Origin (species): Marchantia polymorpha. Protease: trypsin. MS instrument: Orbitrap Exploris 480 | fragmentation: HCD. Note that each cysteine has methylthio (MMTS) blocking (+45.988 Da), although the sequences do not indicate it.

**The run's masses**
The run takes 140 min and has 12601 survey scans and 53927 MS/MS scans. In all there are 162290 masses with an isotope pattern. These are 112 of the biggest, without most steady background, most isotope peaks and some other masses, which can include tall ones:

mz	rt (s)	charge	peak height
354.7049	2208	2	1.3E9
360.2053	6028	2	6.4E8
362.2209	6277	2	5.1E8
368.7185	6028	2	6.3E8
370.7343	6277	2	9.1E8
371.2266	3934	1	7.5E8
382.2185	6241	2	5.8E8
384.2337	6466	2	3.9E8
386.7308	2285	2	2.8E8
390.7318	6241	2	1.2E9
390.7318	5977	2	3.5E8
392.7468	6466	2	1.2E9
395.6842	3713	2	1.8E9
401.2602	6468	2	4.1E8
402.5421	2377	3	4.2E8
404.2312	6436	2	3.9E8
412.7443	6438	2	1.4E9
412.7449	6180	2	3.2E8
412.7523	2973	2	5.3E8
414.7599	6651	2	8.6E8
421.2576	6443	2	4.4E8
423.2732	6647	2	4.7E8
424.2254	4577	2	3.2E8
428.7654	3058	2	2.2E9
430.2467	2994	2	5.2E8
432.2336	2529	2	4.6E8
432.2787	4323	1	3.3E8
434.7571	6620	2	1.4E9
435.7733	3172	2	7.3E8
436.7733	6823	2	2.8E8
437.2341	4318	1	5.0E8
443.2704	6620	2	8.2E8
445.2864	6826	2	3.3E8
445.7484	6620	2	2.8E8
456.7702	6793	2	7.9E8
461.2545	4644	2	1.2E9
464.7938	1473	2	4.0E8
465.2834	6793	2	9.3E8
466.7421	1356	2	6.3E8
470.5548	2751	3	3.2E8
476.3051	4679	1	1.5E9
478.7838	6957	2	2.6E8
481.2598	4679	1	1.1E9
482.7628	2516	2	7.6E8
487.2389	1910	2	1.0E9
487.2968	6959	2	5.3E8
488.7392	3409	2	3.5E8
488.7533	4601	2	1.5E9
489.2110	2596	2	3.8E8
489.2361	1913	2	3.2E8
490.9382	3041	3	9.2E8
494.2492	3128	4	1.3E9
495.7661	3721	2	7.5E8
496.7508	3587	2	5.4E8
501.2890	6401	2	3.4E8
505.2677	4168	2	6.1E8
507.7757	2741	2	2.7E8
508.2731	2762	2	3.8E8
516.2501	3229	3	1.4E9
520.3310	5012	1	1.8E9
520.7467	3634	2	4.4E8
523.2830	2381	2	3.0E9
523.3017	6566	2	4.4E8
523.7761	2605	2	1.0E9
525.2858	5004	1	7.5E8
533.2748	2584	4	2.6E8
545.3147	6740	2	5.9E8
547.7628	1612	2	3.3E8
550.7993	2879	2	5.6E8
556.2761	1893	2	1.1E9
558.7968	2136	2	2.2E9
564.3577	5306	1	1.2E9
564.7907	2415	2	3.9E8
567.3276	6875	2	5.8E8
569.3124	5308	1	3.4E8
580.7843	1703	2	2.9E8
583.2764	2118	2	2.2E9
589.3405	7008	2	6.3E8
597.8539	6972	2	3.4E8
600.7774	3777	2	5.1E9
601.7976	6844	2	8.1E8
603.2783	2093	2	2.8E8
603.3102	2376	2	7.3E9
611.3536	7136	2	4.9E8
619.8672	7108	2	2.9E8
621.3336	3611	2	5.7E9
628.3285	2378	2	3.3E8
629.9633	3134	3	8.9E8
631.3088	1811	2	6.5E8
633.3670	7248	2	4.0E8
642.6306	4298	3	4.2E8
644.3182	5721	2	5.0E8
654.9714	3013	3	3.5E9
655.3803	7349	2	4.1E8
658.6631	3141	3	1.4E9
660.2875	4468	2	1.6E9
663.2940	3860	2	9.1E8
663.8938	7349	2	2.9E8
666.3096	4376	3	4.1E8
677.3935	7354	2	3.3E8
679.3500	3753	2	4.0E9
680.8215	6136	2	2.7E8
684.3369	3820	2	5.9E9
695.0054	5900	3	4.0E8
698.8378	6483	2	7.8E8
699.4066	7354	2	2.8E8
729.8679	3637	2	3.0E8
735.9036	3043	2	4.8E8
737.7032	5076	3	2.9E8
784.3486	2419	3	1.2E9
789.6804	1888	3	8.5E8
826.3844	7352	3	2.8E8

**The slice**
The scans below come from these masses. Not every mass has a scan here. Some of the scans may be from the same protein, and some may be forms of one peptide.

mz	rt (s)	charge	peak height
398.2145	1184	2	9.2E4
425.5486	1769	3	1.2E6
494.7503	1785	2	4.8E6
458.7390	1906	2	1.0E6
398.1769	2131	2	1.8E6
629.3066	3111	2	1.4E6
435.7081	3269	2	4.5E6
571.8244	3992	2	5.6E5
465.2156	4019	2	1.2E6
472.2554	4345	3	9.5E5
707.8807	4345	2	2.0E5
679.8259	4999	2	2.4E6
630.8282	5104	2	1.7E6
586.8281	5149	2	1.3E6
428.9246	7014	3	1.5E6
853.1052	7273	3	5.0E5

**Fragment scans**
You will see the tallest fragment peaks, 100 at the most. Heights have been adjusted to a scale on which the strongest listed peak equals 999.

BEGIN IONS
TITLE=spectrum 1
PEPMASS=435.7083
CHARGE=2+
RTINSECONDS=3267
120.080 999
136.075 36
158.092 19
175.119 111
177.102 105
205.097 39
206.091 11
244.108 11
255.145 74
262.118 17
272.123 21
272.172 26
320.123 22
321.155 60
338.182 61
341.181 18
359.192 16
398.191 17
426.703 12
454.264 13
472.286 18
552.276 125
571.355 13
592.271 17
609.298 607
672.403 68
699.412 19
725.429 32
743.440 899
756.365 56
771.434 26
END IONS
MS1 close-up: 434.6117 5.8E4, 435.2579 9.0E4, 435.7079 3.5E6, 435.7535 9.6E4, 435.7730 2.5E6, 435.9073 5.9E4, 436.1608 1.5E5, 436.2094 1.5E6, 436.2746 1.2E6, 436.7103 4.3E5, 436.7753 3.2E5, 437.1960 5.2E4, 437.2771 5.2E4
Likeliest peptide: GGFGDVYR
Assignment confidence: 99%
Fragment ions: 175.119 -> y1 | 338.182 -> y2 | 552.276 -> y4 | 609.298 -> y5 | 756.365 -> y6 | 262.118 -> b3 | 158.092 -> y1-NH3 | 321.155 -> y2-NH3 | 592.271 -> y5-NH3 | 398.191 -> y7-H2O++ | 244.108 -> b3-H2O | 426.703 -> precursor-H2O++ | 177.102 -> int(GF-CO) | 205.097 -> int(GF) | 272.123 -> int(GDV) | 320.123 -> int(FGD) | 120.080 -> immonium F | 136.075 -> immonium Y

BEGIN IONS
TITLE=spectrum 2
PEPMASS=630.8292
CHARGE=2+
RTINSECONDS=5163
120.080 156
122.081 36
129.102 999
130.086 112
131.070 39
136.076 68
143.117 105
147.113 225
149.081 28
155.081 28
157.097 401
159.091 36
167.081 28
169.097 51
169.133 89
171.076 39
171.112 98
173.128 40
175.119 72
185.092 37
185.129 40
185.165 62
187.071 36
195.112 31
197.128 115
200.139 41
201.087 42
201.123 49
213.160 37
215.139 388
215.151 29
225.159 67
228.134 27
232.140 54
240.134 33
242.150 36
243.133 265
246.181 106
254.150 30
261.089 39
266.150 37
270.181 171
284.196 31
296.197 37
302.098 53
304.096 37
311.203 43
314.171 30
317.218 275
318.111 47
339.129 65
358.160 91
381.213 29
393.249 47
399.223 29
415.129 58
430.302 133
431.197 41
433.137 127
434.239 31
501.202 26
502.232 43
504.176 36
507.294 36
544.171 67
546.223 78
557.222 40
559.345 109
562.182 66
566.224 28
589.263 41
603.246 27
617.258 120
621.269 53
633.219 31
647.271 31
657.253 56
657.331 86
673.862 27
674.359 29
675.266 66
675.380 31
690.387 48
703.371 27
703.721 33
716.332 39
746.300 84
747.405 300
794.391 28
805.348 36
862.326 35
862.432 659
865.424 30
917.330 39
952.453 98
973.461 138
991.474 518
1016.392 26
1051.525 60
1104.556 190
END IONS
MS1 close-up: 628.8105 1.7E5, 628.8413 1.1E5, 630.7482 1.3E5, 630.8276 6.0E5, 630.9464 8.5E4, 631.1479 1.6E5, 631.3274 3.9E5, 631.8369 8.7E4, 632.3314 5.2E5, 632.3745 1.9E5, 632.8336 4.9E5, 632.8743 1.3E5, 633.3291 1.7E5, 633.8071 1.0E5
Likeliest peptide: GVLEDGMEIAVK
Assignment confidence: 99%
Fragment ions: 147.113 -> y1 | 246.181 -> y2 | 317.218 -> y3 | 430.302 -> y4 | 559.345 -> y5 | 690.387 -> y6 | 747.405 -> y7 | 862.432 -> y8 | 991.474 -> y9 | 1104.556 -> y10 | 157.097 -> b2 | 270.181 -> b3 | 399.223 -> b4 | 130.086 -> y1-NH3 | 973.461 -> y9-H2O | 381.213 -> b4-H2O | 129.102 -> a2 | 143.117 -> int(AV-CO) | 171.112 -> int(AV) | 185.129 -> int(IA) | 185.165 -> int(VL-CO) | 213.160 -> int(VL) | 215.139 -> int(LE-CO) | 243.133 -> int(LE) | 261.089 -> int(ME) | 284.196 -> int(IAV) | 302.098 -> int(EDG) | 304.096 -> int(DGM) | 314.171 -> int(EIA) | 318.111 -> int(GME) | 358.160 -> int(LED) | 431.197 -> int(GMEI) | 433.137 -> int(EDGM)

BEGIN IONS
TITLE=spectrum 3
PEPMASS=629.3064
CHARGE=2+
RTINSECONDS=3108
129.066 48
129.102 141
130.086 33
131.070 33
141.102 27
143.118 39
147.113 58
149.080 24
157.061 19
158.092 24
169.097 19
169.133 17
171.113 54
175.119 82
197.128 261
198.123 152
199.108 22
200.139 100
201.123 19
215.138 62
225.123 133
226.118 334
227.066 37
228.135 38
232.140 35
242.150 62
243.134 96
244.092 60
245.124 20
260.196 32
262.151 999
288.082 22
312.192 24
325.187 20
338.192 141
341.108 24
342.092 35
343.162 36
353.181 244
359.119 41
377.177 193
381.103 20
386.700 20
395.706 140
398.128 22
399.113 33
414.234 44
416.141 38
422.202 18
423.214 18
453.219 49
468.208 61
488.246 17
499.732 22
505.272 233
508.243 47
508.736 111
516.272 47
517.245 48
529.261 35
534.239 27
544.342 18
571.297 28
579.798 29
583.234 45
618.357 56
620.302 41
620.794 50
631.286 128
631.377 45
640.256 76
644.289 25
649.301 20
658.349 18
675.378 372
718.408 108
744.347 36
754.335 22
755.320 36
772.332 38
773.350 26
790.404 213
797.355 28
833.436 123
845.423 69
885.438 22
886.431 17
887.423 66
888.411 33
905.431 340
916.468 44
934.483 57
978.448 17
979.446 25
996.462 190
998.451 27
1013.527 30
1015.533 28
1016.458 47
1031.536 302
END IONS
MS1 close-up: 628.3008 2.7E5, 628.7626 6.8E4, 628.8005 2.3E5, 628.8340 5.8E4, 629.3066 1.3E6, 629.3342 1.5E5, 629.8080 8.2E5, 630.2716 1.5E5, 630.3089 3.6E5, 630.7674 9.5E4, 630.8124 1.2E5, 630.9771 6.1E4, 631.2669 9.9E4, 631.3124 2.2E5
Likeliest peptide: [Gln->pyro-Glu]-QLQDDGLKDSR
Assignment confidence: 99%
Fragment ions: 175.119 -> y1 | 262.151 -> y2 | 377.177 -> y3 | 505.272 -> y4 | 618.357 -> y5 | 675.378 -> y6 | 338.192 -> y6++ | 790.404 -> y7 | 395.706 -> y7++ | 905.431 -> y8 | 453.219 -> y8++ | 517.245 -> y9++ | 225.123 -> b2 | 353.181 -> b3 | 468.208 -> b4 | 583.234 -> b5 | 640.256 -> b6 | 996.462 -> b9 | 158.092 -> y1-NH3 | 245.124 -> y2-NH3 | 488.246 -> y4-NH3 | 658.349 -> y6-NH3 | 386.700 -> y7-H2O++ | 887.423 -> y8-H2O | 888.411 -> y8-NH3 | 1016.458 -> y9-NH3 | 508.243 -> y9-H2O++ | 508.736 -> y9-NH3++ | 978.448 -> b9-H2O | 197.128 -> a2 | 325.187 -> a3 | 620.302 -> precursor-H2O++ | 620.794 -> precursor-NH3++ | 143.118 -> int(GL-CO) | 171.113 -> int(GL) | 242.150 -> int(LQ) | 244.092 -> int(QD) | 288.082 -> int(DDG) | 359.119 -> int(QDD) | 414.234 -> int(DGLK) | 416.141 -> int(QDDG)

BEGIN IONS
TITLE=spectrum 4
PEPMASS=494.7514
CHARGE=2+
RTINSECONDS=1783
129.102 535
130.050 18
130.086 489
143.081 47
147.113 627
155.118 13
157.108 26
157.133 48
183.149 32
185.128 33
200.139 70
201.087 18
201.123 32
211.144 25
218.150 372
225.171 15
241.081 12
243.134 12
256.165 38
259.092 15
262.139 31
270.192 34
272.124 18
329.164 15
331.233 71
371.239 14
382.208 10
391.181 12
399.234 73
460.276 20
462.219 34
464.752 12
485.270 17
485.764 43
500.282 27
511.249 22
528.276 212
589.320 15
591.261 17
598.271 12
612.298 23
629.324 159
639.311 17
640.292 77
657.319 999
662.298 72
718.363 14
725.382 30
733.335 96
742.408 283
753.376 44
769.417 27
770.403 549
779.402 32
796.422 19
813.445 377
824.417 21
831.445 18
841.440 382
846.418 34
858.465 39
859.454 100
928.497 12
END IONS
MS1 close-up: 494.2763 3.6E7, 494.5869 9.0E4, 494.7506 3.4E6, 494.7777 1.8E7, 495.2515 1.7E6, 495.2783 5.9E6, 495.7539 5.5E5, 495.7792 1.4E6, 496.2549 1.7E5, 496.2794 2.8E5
Likeliest peptide: AALAAEAEDK
Assignment confidence: 99%
Fragment ions: 147.113 -> y1 | 262.139 -> y2 | 391.181 -> y3 | 462.219 -> y4 | 591.261 -> y5 | 662.298 -> y6 | 733.335 -> y7 | 846.418 -> y8 | 143.081 -> b2 | 256.165 -> b3 | 129.102 -> y1-H2O | 130.086 -> y1-NH3 | 272.124 -> int(AAE)
Probably mixed in: RLEEELAK (2+, m/z 494.28): 218.150 -> y2 | 270.192 -> b2 | 331.233 -> y3 | 399.234 -> b3 | 460.276 -> y4 | 528.276 -> b4 | 589.320 -> y5 | 657.319 -> b5 | 718.363 -> y6 | 770.403 -> b6 | 831.445 -> y7 | 841.440 -> b7

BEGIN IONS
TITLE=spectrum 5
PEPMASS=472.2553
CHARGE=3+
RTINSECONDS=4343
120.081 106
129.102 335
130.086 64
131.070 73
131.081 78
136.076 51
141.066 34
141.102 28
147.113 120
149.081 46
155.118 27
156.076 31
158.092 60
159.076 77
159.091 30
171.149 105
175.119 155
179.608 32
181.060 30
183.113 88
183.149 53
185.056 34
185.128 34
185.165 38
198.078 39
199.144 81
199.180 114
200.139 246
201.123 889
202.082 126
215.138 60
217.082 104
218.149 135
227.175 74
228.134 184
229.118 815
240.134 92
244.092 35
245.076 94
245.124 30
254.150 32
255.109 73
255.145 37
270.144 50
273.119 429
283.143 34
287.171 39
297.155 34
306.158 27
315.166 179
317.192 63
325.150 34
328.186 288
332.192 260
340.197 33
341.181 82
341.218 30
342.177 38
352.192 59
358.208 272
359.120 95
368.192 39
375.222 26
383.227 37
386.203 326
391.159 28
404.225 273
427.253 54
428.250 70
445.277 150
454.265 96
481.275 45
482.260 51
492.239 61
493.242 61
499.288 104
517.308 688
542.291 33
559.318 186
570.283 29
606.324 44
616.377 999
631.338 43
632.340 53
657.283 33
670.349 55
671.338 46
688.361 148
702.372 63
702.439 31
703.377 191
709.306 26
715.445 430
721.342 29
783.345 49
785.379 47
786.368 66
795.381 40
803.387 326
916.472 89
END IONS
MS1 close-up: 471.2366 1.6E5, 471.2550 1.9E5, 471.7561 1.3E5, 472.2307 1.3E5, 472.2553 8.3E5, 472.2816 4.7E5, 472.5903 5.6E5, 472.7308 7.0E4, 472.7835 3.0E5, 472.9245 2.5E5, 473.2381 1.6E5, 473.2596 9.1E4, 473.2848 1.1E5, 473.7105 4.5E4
Likeliest peptide: ASNILLDENLNAK
Assignment confidence: 85%
Other possibilities: SANILLDDQLNAK, 10%
Fragment ions, assuming the first: 147.113 -> y1 | 218.149 -> y2 | 332.192 -> y3 | 445.277 -> y4 | 559.318 -> y5 | 688.361 -> y6 | 803.387 -> y7 | 916.472 -> y8 | 159.076 -> b2 | 273.119 -> b3 | 386.203 -> b4 | 499.288 -> b5 | 129.102 -> y1-H2O | 130.086 -> y1-NH3 | 200.139 -> y2-H2O | 201.123 -> y2-NH3 | 315.166 -> y3-NH3 | 428.250 -> y4-NH3 | 542.291 -> y5-NH3 | 670.349 -> y6-H2O | 671.338 -> y6-NH3 | 785.379 -> y7-H2O | 786.368 -> y7-NH3 | 141.066 -> b2-H2O | 255.109 -> b3-H2O | 368.192 -> b4-H2O | 481.275 -> b5-H2O | 482.260 -> b5-NH3 | 131.081 -> a2 | 245.124 -> a3 | 358.208 -> a4 | 341.218 -> int(NIL) | 342.177 -> int(NLN) | 359.120 -> int(DEN)

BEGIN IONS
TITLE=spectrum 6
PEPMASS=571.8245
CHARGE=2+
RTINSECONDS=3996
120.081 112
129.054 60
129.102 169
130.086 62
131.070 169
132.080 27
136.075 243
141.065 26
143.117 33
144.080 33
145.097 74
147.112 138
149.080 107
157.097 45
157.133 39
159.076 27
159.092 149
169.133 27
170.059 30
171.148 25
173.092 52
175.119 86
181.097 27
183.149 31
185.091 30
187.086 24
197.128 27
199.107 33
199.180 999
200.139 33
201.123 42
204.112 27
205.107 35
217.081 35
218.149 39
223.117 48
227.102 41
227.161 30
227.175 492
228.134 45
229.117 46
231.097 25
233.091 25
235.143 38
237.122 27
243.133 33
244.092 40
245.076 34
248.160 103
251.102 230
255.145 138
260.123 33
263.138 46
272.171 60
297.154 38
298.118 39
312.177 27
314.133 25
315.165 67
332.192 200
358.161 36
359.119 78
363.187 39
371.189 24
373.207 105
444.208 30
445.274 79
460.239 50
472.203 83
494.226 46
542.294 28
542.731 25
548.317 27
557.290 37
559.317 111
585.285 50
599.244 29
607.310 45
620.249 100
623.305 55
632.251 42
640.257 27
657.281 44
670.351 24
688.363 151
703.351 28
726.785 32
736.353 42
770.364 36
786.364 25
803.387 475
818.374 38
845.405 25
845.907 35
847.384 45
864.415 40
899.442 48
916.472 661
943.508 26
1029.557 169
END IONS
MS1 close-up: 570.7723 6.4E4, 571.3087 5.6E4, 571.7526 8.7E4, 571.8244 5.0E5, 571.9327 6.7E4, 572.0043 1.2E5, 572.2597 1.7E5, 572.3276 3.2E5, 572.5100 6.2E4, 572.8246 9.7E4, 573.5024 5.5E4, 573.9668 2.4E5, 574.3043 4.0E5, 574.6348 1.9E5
Compared with scan 5, the neutral mass is about 272.11 Da lighter. Recurring here: scan 5's y1, y2, y3, y4, y5, y6, y7 and y8. Shifted by that mass: that scan's b5 to 227.175 (b2 here).
Likeliest peptide: ILLDENLNAK
Assignment confidence: 99%
Fragment ions: 147.112 -> y1 | 218.149 -> y2 | 332.192 -> y3 | 445.274 -> y4 | 559.317 -> y5 | 688.363 -> y6 | 803.387 -> y7 | 916.472 -> y8 | 1029.557 -> y9 | 227.175 -> b2 | 129.102 -> y1-H2O | 130.086 -> y1-NH3 | 200.139 -> y2-H2O | 201.123 -> y2-NH3 | 315.165 -> y3-NH3 | 542.294 -> y5-NH3 | 670.351 -> y6-H2O | 786.364 -> y7-NH3 | 899.442 -> y8-NH3 | 199.180 -> a2 | 217.081 -> int(DE-CO) | 228.134 -> int(NL) | 229.117 -> int(LD) | 244.092 -> int(EN) | 245.076 -> int(DE) | 358.161 -> int(LDE) | 359.119 -> int(DEN) | 472.203 -> int(LDEN)

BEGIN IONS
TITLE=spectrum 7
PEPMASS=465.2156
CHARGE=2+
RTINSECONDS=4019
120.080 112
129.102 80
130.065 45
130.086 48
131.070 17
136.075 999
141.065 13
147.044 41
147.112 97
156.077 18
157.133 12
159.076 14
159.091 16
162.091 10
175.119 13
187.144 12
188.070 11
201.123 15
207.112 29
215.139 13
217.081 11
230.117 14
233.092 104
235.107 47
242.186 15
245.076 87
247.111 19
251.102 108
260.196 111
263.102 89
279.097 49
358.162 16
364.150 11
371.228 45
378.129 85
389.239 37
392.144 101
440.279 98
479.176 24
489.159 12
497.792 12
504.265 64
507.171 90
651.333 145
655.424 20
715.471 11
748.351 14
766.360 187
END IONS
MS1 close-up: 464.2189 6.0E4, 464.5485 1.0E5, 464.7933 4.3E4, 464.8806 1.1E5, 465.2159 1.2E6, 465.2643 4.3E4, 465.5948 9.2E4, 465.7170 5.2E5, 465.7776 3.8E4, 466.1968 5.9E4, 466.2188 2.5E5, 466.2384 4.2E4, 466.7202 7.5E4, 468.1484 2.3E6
Likeliest peptide: YDFDEIK
Assignment confidence: 99%
Fragment ions: 147.112 -> y1 | 260.196 -> y2 | 389.239 -> y3 | 504.265 -> y4 | 651.333 -> y5 | 766.360 -> y6 | 279.097 -> b2 | 129.102 -> y1-H2O | 130.086 -> y1-NH3 | 242.186 -> y2-H2O | 371.228 -> y3-H2O | 748.351 -> y6-H2O | 251.102 -> a2 | 217.081 -> int(DE-CO) | 235.107 -> int(DF-CO) | 245.076 -> int(DE) | 263.102 -> int(DF) | 358.162 -> int(DEI) | 378.129 -> int(DFD) | 392.144 -> int(FDE) | 507.171 -> int(DFDE) | 120.080 -> immonium F | 136.075 -> immonium Y

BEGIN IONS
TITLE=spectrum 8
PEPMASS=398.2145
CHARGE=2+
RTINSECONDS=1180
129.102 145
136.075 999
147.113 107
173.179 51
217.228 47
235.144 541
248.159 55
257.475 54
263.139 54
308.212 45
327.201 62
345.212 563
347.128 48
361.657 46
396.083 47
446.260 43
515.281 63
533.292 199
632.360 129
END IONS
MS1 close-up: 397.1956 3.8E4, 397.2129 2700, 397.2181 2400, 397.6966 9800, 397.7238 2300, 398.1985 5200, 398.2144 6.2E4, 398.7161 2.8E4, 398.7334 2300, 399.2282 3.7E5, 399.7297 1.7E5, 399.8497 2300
Likeliest peptide: YVSTPTK
Assignment confidence: 99%
Fragment ions: 147.113 -> y1 | 248.159 -> y2 | 345.212 -> y3 | 446.260 -> y4 | 533.292 -> y5 | 632.360 -> y6 | 263.139 -> b2 | 129.102 -> y1-H2O | 327.201 -> y3-H2O | 515.281 -> y5-H2O | 235.144 -> a2 | 136.075 -> immonium Y

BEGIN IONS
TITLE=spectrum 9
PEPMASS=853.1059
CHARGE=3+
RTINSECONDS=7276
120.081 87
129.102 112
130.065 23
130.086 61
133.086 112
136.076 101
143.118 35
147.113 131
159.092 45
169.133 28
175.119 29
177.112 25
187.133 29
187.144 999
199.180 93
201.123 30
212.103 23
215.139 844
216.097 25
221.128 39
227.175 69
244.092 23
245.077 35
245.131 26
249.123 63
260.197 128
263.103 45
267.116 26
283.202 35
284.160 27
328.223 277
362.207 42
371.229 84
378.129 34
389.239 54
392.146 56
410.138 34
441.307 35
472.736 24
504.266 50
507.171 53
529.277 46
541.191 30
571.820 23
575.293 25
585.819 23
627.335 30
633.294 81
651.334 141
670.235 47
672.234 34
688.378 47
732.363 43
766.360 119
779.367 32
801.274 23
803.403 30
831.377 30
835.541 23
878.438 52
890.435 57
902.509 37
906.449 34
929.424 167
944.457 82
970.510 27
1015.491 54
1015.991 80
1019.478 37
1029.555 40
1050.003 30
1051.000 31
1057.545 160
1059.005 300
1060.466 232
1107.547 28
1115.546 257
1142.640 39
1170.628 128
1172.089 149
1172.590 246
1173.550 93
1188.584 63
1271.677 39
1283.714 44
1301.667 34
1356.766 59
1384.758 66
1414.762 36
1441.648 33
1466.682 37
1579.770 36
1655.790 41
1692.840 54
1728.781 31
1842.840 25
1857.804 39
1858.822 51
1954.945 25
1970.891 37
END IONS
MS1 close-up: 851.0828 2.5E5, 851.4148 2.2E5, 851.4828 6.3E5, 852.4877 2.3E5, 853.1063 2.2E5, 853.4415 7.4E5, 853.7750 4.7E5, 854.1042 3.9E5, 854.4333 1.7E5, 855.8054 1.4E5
Relative to scan 7, this peptide measures about 1627.88 Da heavier. Recurring here: that scan's y1, y2, y3, y4, y5 and y6.
Likeliest peptide: TLLLSSMRPNTGLIMYDFDEIK
Assignment confidence: 95%
Fragment ions: 147.113 -> y1 | 260.197 -> y2 | 389.239 -> y3 | 504.266 -> y4 | 651.334 -> y5 | 766.360 -> y6 | 929.424 -> y7 | 1060.466 -> y8 | 1173.550 -> y9 | 1655.790 -> y14 | 906.449 -> y15++ | 1015.491 -> y17++ | 1059.005 -> y18++ | 1115.546 -> y19++ | 1172.089 -> y20++ | 215.139 -> b2 | 328.223 -> b3 | 441.307 -> b4 | 902.509 -> b8 | 1271.677 -> b12 | 1384.758 -> b13 | 129.102 -> y1-H2O | 130.086 -> y1-NH3 | 371.229 -> y3-H2O | 1050.003 -> y18-H2O++ | 627.335 -> b12-H2O++ | 187.144 -> a2 | 1356.766 -> a13 | 199.180 -> int(LL-CO) | 201.123 -> int(LS) | 212.103 -> int(PN) | 216.097 -> int(NT) | 227.175 -> int(LL) | 245.077 -> int(DE) | 245.131 -> int(IM) | 263.103 -> int(DF) | 378.129 -> int(DFD) | 392.146 -> int(FDE) | 410.138 -> int(MYD) | 507.171 -> int(DFDE) | 541.191 -> int(YDFD) | 120.081 -> immonium F | 136.076 -> immonium Y | 1015.991 -> y17++ M+1 | 1172.590 -> y20++ M+1

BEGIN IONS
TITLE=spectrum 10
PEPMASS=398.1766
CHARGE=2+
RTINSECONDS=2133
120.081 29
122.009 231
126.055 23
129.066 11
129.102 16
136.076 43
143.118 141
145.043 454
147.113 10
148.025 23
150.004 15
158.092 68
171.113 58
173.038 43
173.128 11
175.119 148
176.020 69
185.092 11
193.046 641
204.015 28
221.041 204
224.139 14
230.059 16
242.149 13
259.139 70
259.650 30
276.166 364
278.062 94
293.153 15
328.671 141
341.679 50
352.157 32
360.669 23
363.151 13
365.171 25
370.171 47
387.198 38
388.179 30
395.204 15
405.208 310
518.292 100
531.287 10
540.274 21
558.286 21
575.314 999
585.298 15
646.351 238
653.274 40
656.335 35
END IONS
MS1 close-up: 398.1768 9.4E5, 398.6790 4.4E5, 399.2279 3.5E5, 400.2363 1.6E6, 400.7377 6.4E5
Likeliest peptide: CAGIETR
Assignment confidence: 99%
Fragment ions: 175.119 -> y1 | 276.166 -> y2 | 405.208 -> y3 | 518.292 -> y4 | 259.650 -> y4++ | 575.314 -> y5 | 646.351 -> y6 | 221.041 -> b2 | 278.062 -> b3 | 158.092 -> y1-NH3 | 259.139 -> y2-NH3 | 387.198 -> y3-H2O | 388.179 -> y3-NH3 | 558.286 -> y5-NH3 | 122.009 -> a1 | 193.046 -> a2 | 129.066 -> int(AG) | 143.118 -> int(GI-CO) | 171.113 -> int(GI) | 242.149 -> int(AGI)

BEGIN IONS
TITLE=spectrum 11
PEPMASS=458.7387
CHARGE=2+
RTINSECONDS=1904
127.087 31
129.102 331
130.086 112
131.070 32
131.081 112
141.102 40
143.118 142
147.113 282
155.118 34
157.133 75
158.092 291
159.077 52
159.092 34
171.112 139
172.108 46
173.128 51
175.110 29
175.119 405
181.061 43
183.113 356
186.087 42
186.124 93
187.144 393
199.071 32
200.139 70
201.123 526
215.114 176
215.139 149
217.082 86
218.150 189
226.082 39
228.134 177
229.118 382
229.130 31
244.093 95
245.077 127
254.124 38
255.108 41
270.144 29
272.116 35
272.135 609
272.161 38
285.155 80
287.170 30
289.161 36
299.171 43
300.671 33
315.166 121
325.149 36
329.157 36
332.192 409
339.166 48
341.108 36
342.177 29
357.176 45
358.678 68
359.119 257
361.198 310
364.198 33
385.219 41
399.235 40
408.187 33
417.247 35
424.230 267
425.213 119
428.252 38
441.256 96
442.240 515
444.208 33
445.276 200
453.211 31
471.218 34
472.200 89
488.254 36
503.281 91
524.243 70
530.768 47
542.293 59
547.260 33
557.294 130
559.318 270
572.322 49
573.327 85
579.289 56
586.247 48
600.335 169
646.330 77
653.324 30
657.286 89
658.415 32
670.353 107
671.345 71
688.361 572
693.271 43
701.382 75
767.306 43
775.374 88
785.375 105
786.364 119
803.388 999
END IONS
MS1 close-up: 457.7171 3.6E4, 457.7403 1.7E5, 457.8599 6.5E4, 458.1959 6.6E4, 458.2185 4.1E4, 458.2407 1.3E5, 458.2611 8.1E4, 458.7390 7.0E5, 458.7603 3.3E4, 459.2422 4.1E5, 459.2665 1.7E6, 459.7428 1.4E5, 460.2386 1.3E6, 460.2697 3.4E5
Compared with scan 6, this peptide measures about 226.17 Da lighter. Shared peaks include scan 6's y1, y2, y3, y4, y5, y6 and y7.
Likeliest peptide: LDENLNAK
Assignment confidence: 99%
Fragment ions: 147.113 -> y1 | 218.150 -> y2 | 332.192 -> y3 | 445.276 -> y4 | 559.318 -> y5 | 688.361 -> y6 | 803.388 -> y7 | 229.118 -> b2 | 472.200 -> b4 | 129.102 -> y1-H2O | 130.086 -> y1-NH3 | 200.139 -> y2-H2O | 315.166 -> y3-NH3 | 428.252 -> y4-NH3 | 542.293 -> y5-NH3 | 670.353 -> y6-H2O | 785.375 -> y7-H2O | 786.364 -> y7-NH3 | 201.123 -> a2 | 444.208 -> a4 | 299.171 -> int(LNA) | 339.166 -> int(ENL-H2O) | 341.108 -> int(DEN-H2O) | 342.177 -> int(NLN) | 357.176 -> int(ENL) | 359.119 -> int(DEN) | 471.218 -> int(ENLN)

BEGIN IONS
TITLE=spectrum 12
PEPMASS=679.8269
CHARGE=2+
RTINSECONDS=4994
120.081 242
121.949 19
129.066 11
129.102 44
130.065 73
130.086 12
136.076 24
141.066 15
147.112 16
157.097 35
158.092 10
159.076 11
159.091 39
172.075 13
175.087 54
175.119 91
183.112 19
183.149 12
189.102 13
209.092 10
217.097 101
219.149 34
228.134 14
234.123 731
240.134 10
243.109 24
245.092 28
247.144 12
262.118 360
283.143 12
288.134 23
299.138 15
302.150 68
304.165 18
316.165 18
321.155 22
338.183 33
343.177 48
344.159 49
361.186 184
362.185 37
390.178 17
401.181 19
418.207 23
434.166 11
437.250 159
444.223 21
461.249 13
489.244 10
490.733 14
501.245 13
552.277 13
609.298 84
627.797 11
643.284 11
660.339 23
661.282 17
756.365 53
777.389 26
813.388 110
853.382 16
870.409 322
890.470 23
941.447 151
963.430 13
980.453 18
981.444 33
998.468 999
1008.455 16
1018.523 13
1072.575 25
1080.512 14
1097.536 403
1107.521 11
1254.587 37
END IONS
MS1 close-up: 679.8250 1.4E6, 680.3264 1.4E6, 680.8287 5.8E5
Relative to scan 1, the neutral mass is about 488.24 Da heavier. The peaks in common include that scan's y1, y2, y4, y5 and y6.
Likeliest peptide: NFVGAGGFGDVYR
Assignment confidence: 99%
Fragment ions: 175.119 -> y1 | 338.183 -> y2 | 437.250 -> y3 | 552.277 -> y4 | 609.298 -> y5 | 756.365 -> y6 | 813.388 -> y7 | 870.409 -> y8 | 941.447 -> y9 | 998.468 -> y10 | 1097.536 -> y11 | 262.118 -> b2 | 361.186 -> b3 | 418.207 -> b4 | 489.244 -> b5 | 158.092 -> y1-NH3 | 321.155 -> y2-NH3 | 853.382 -> y8-NH3 | 980.453 -> y10-H2O | 981.444 -> y10-NH3 | 490.733 -> y10-H2O++ | 1080.512 -> y11-NH3 | 245.092 -> b2-NH3 | 343.177 -> b3-H2O | 344.159 -> b3-NH3 | 401.181 -> b4-NH3 | 234.123 -> a2 | 461.249 -> a5 | 129.066 -> int(GA) | 129.102 -> int(VG-CO) | 157.097 -> int(VG) | 219.149 -> int(FV-CO) | 228.134 -> int(VGA) | 243.109 -> int(GAGG) | 247.144 -> int(FV) | 304.165 -> int(FVG) | 120.081 -> immonium F | 136.076 -> immonium Y

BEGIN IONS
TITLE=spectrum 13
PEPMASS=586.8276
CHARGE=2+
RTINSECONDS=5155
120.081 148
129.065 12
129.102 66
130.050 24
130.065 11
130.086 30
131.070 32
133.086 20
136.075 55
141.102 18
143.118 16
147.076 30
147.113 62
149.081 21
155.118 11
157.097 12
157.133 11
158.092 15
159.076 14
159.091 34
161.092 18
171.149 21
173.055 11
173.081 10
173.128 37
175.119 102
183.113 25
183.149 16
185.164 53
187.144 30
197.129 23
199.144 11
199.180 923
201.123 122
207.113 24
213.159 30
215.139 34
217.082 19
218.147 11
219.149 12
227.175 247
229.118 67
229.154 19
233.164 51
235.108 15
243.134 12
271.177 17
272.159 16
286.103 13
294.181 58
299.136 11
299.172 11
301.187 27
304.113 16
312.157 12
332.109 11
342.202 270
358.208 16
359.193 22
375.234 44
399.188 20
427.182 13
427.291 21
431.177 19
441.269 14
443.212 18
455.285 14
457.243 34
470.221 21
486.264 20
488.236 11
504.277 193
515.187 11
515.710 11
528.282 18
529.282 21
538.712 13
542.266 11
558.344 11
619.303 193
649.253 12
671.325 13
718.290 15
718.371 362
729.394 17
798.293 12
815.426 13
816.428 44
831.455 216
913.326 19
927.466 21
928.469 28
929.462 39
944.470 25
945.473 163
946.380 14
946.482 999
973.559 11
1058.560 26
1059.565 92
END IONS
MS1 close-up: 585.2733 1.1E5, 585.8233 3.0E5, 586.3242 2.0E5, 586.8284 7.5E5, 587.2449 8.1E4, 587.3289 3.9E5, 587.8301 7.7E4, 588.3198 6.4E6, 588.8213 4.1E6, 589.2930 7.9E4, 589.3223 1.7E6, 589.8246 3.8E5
Likeliest peptide: LIDIVDESIR
Assignment confidence: 99%
Fragment ions: 175.119 -> y1 | 375.234 -> y3 | 504.277 -> y4 | 619.303 -> y5 | 718.371 -> y6 | 831.455 -> y7 | 946.482 -> y8 | 1059.565 -> y9 | 227.175 -> b2 | 342.202 -> b3 | 455.285 -> b4 | 158.092 -> y1-NH3 | 271.177 -> y2-NH3 | 358.208 -> y3-NH3 | 486.264 -> y4-H2O | 928.469 -> y8-H2O | 929.462 -> y8-NH3 | 199.180 -> a2 | 427.291 -> a4 | 173.128 -> int(SI-CO) | 183.113 -> int(SI-H2O) | 185.164 -> int(IV-CO) | 201.123 -> int(SI) | 213.159 -> int(IV) | 217.082 -> int(ES) | 229.118 -> int(ID) | 332.109 -> int(DES) | 431.177 -> int(VDES) | 441.269 -> int(IDIV) | 443.212 -> int(DIVD)

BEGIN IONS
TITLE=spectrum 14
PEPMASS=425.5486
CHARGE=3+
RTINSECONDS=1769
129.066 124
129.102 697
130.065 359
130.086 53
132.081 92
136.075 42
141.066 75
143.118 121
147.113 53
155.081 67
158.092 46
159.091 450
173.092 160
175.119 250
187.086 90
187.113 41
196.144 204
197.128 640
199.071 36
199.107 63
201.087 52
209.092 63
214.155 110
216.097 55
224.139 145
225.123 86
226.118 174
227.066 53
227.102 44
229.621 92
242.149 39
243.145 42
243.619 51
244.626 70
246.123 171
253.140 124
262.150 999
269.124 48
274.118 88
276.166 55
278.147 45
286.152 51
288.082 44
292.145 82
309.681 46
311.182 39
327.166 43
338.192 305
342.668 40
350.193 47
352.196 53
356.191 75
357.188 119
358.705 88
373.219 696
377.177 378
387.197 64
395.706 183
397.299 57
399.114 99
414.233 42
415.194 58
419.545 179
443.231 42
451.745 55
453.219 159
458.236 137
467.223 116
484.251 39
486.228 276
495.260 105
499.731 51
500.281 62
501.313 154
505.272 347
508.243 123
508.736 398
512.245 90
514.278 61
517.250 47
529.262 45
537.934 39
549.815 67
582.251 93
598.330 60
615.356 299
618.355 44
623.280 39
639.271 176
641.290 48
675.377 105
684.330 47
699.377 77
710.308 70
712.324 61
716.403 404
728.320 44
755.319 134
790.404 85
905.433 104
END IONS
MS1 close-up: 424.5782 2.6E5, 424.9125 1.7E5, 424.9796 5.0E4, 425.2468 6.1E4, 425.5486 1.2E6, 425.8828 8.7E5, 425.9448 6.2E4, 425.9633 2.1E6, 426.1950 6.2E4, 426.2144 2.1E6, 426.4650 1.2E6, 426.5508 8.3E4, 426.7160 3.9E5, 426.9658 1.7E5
Compared with scan 3, the neutral mass is about 17.03 Da heavier. The peaks in common include scan 3's y5, y6, y6++, y7, y7++, y8, y8++ and y9++. Shifted by that mass: that scan's b2 to 242.149.
Likeliest peptide: QLQDDGLKDSR
Assignment confidence: 99%
Fragment ions: 175.119 -> y1 | 262.150 -> y2 | 377.177 -> y3 | 505.272 -> y4 | 253.140 -> y4++ | 618.355 -> y5 | 309.681 -> y5++ | 675.377 -> y6 | 338.192 -> y6++ | 790.404 -> y7 | 395.706 -> y7++ | 905.433 -> y8 | 453.219 -> y8++ | 517.250 -> y9++ | 242.149 -> b2 | 158.092 -> y1-NH3 | 244.626 -> y4-NH3++ | 387.197 -> y7-NH3++ | 508.243 -> y9-H2O++ | 508.736 -> y9-NH3++ | 224.139 -> b2-H2O | 225.123 -> b2-NH3 | 352.196 -> b3-H2O | 467.223 -> b4-H2O | 582.251 -> b5-H2O | 639.271 -> b6-H2O | 214.155 -> a2 | 419.545 -> precursor-H2O+++ | 288.082 -> int(DDG) | 414.233 -> int(DGLK)
Probably mixed in: AEREPESWTNKPTR (4+, m/z 425.96): 201.087 -> b2 | 276.166 -> y2 | 357.188 -> b3 | 373.219 -> y3 | 486.228 -> b4 | 501.313 -> y4 | 615.356 -> y5 | 712.324 -> b6 | 716.403 -> y6

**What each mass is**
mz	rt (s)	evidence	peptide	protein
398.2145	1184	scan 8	YVSTPTK	non-specific serine/threonine protein kinase (A0A176VKY0)
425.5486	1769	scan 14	QLQDDGLKDSR	non-specific serine/threonine protein kinase (A0A176VKY0)
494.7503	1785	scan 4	AALAAEAEDK	non-specific serine/threonine protein kinase (A0A176VKY0)
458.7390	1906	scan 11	LDENLNAK	non-specific serine/threonine protein kinase (A0A176VKY0)
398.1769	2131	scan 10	CAGIETR	non-specific serine/threonine protein kinase (A0A176VKY0)
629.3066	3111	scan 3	[Gln->pyro-Glu]-QLQDDGLKDSR	non-specific serine/threonine protein kinase (A0A176VKY0)
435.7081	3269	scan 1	GGFGDVYR	non-specific serine/threonine protein kinase (A0A176VKY0)
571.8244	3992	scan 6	ILLDENLNAK	non-specific serine/threonine protein kinase (A0A176VKY0)
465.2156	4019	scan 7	YDFDEIK	non-specific serine/threonine protein kinase (A0A176VKY0)
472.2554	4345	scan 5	ASNILLDENLNAK	non-specific serine/threonine protein kinase (A0A176VKY0)
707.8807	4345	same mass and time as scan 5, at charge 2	ASNILLDENLNAK	non-specific serine/threonine protein kinase (A0A176VKY0)
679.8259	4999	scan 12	NFVGAGGFGDVYR	non-specific serine/threonine protein kinase (A0A176VKY0)
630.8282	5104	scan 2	GVLEDGMEIAVK	non-specific serine/threonine protein kinase (A0A176VKY0)
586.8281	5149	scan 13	LIDIVDESIR	non-specific serine/threonine protein kinase (A0A176VKY0)
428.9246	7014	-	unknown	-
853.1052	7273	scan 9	TLLLSSMRPNTGLIMYDFDEIK	non-specific serine/threonine protein kinase (A0A176VKY0)

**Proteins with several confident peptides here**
- Scans 1, 2, 3, 4, 5, 6, 7, 8, 9, 10, 11, 12, 13 and 14: 13 peptides of non-specific serine/threonine protein kinase (AXG93_927s1020, A0A176VKY0). These scans cover residues 241-251, 265-278, 416-437, 447-471, 575-587, 646-655 and 675-684 of its 780 residues.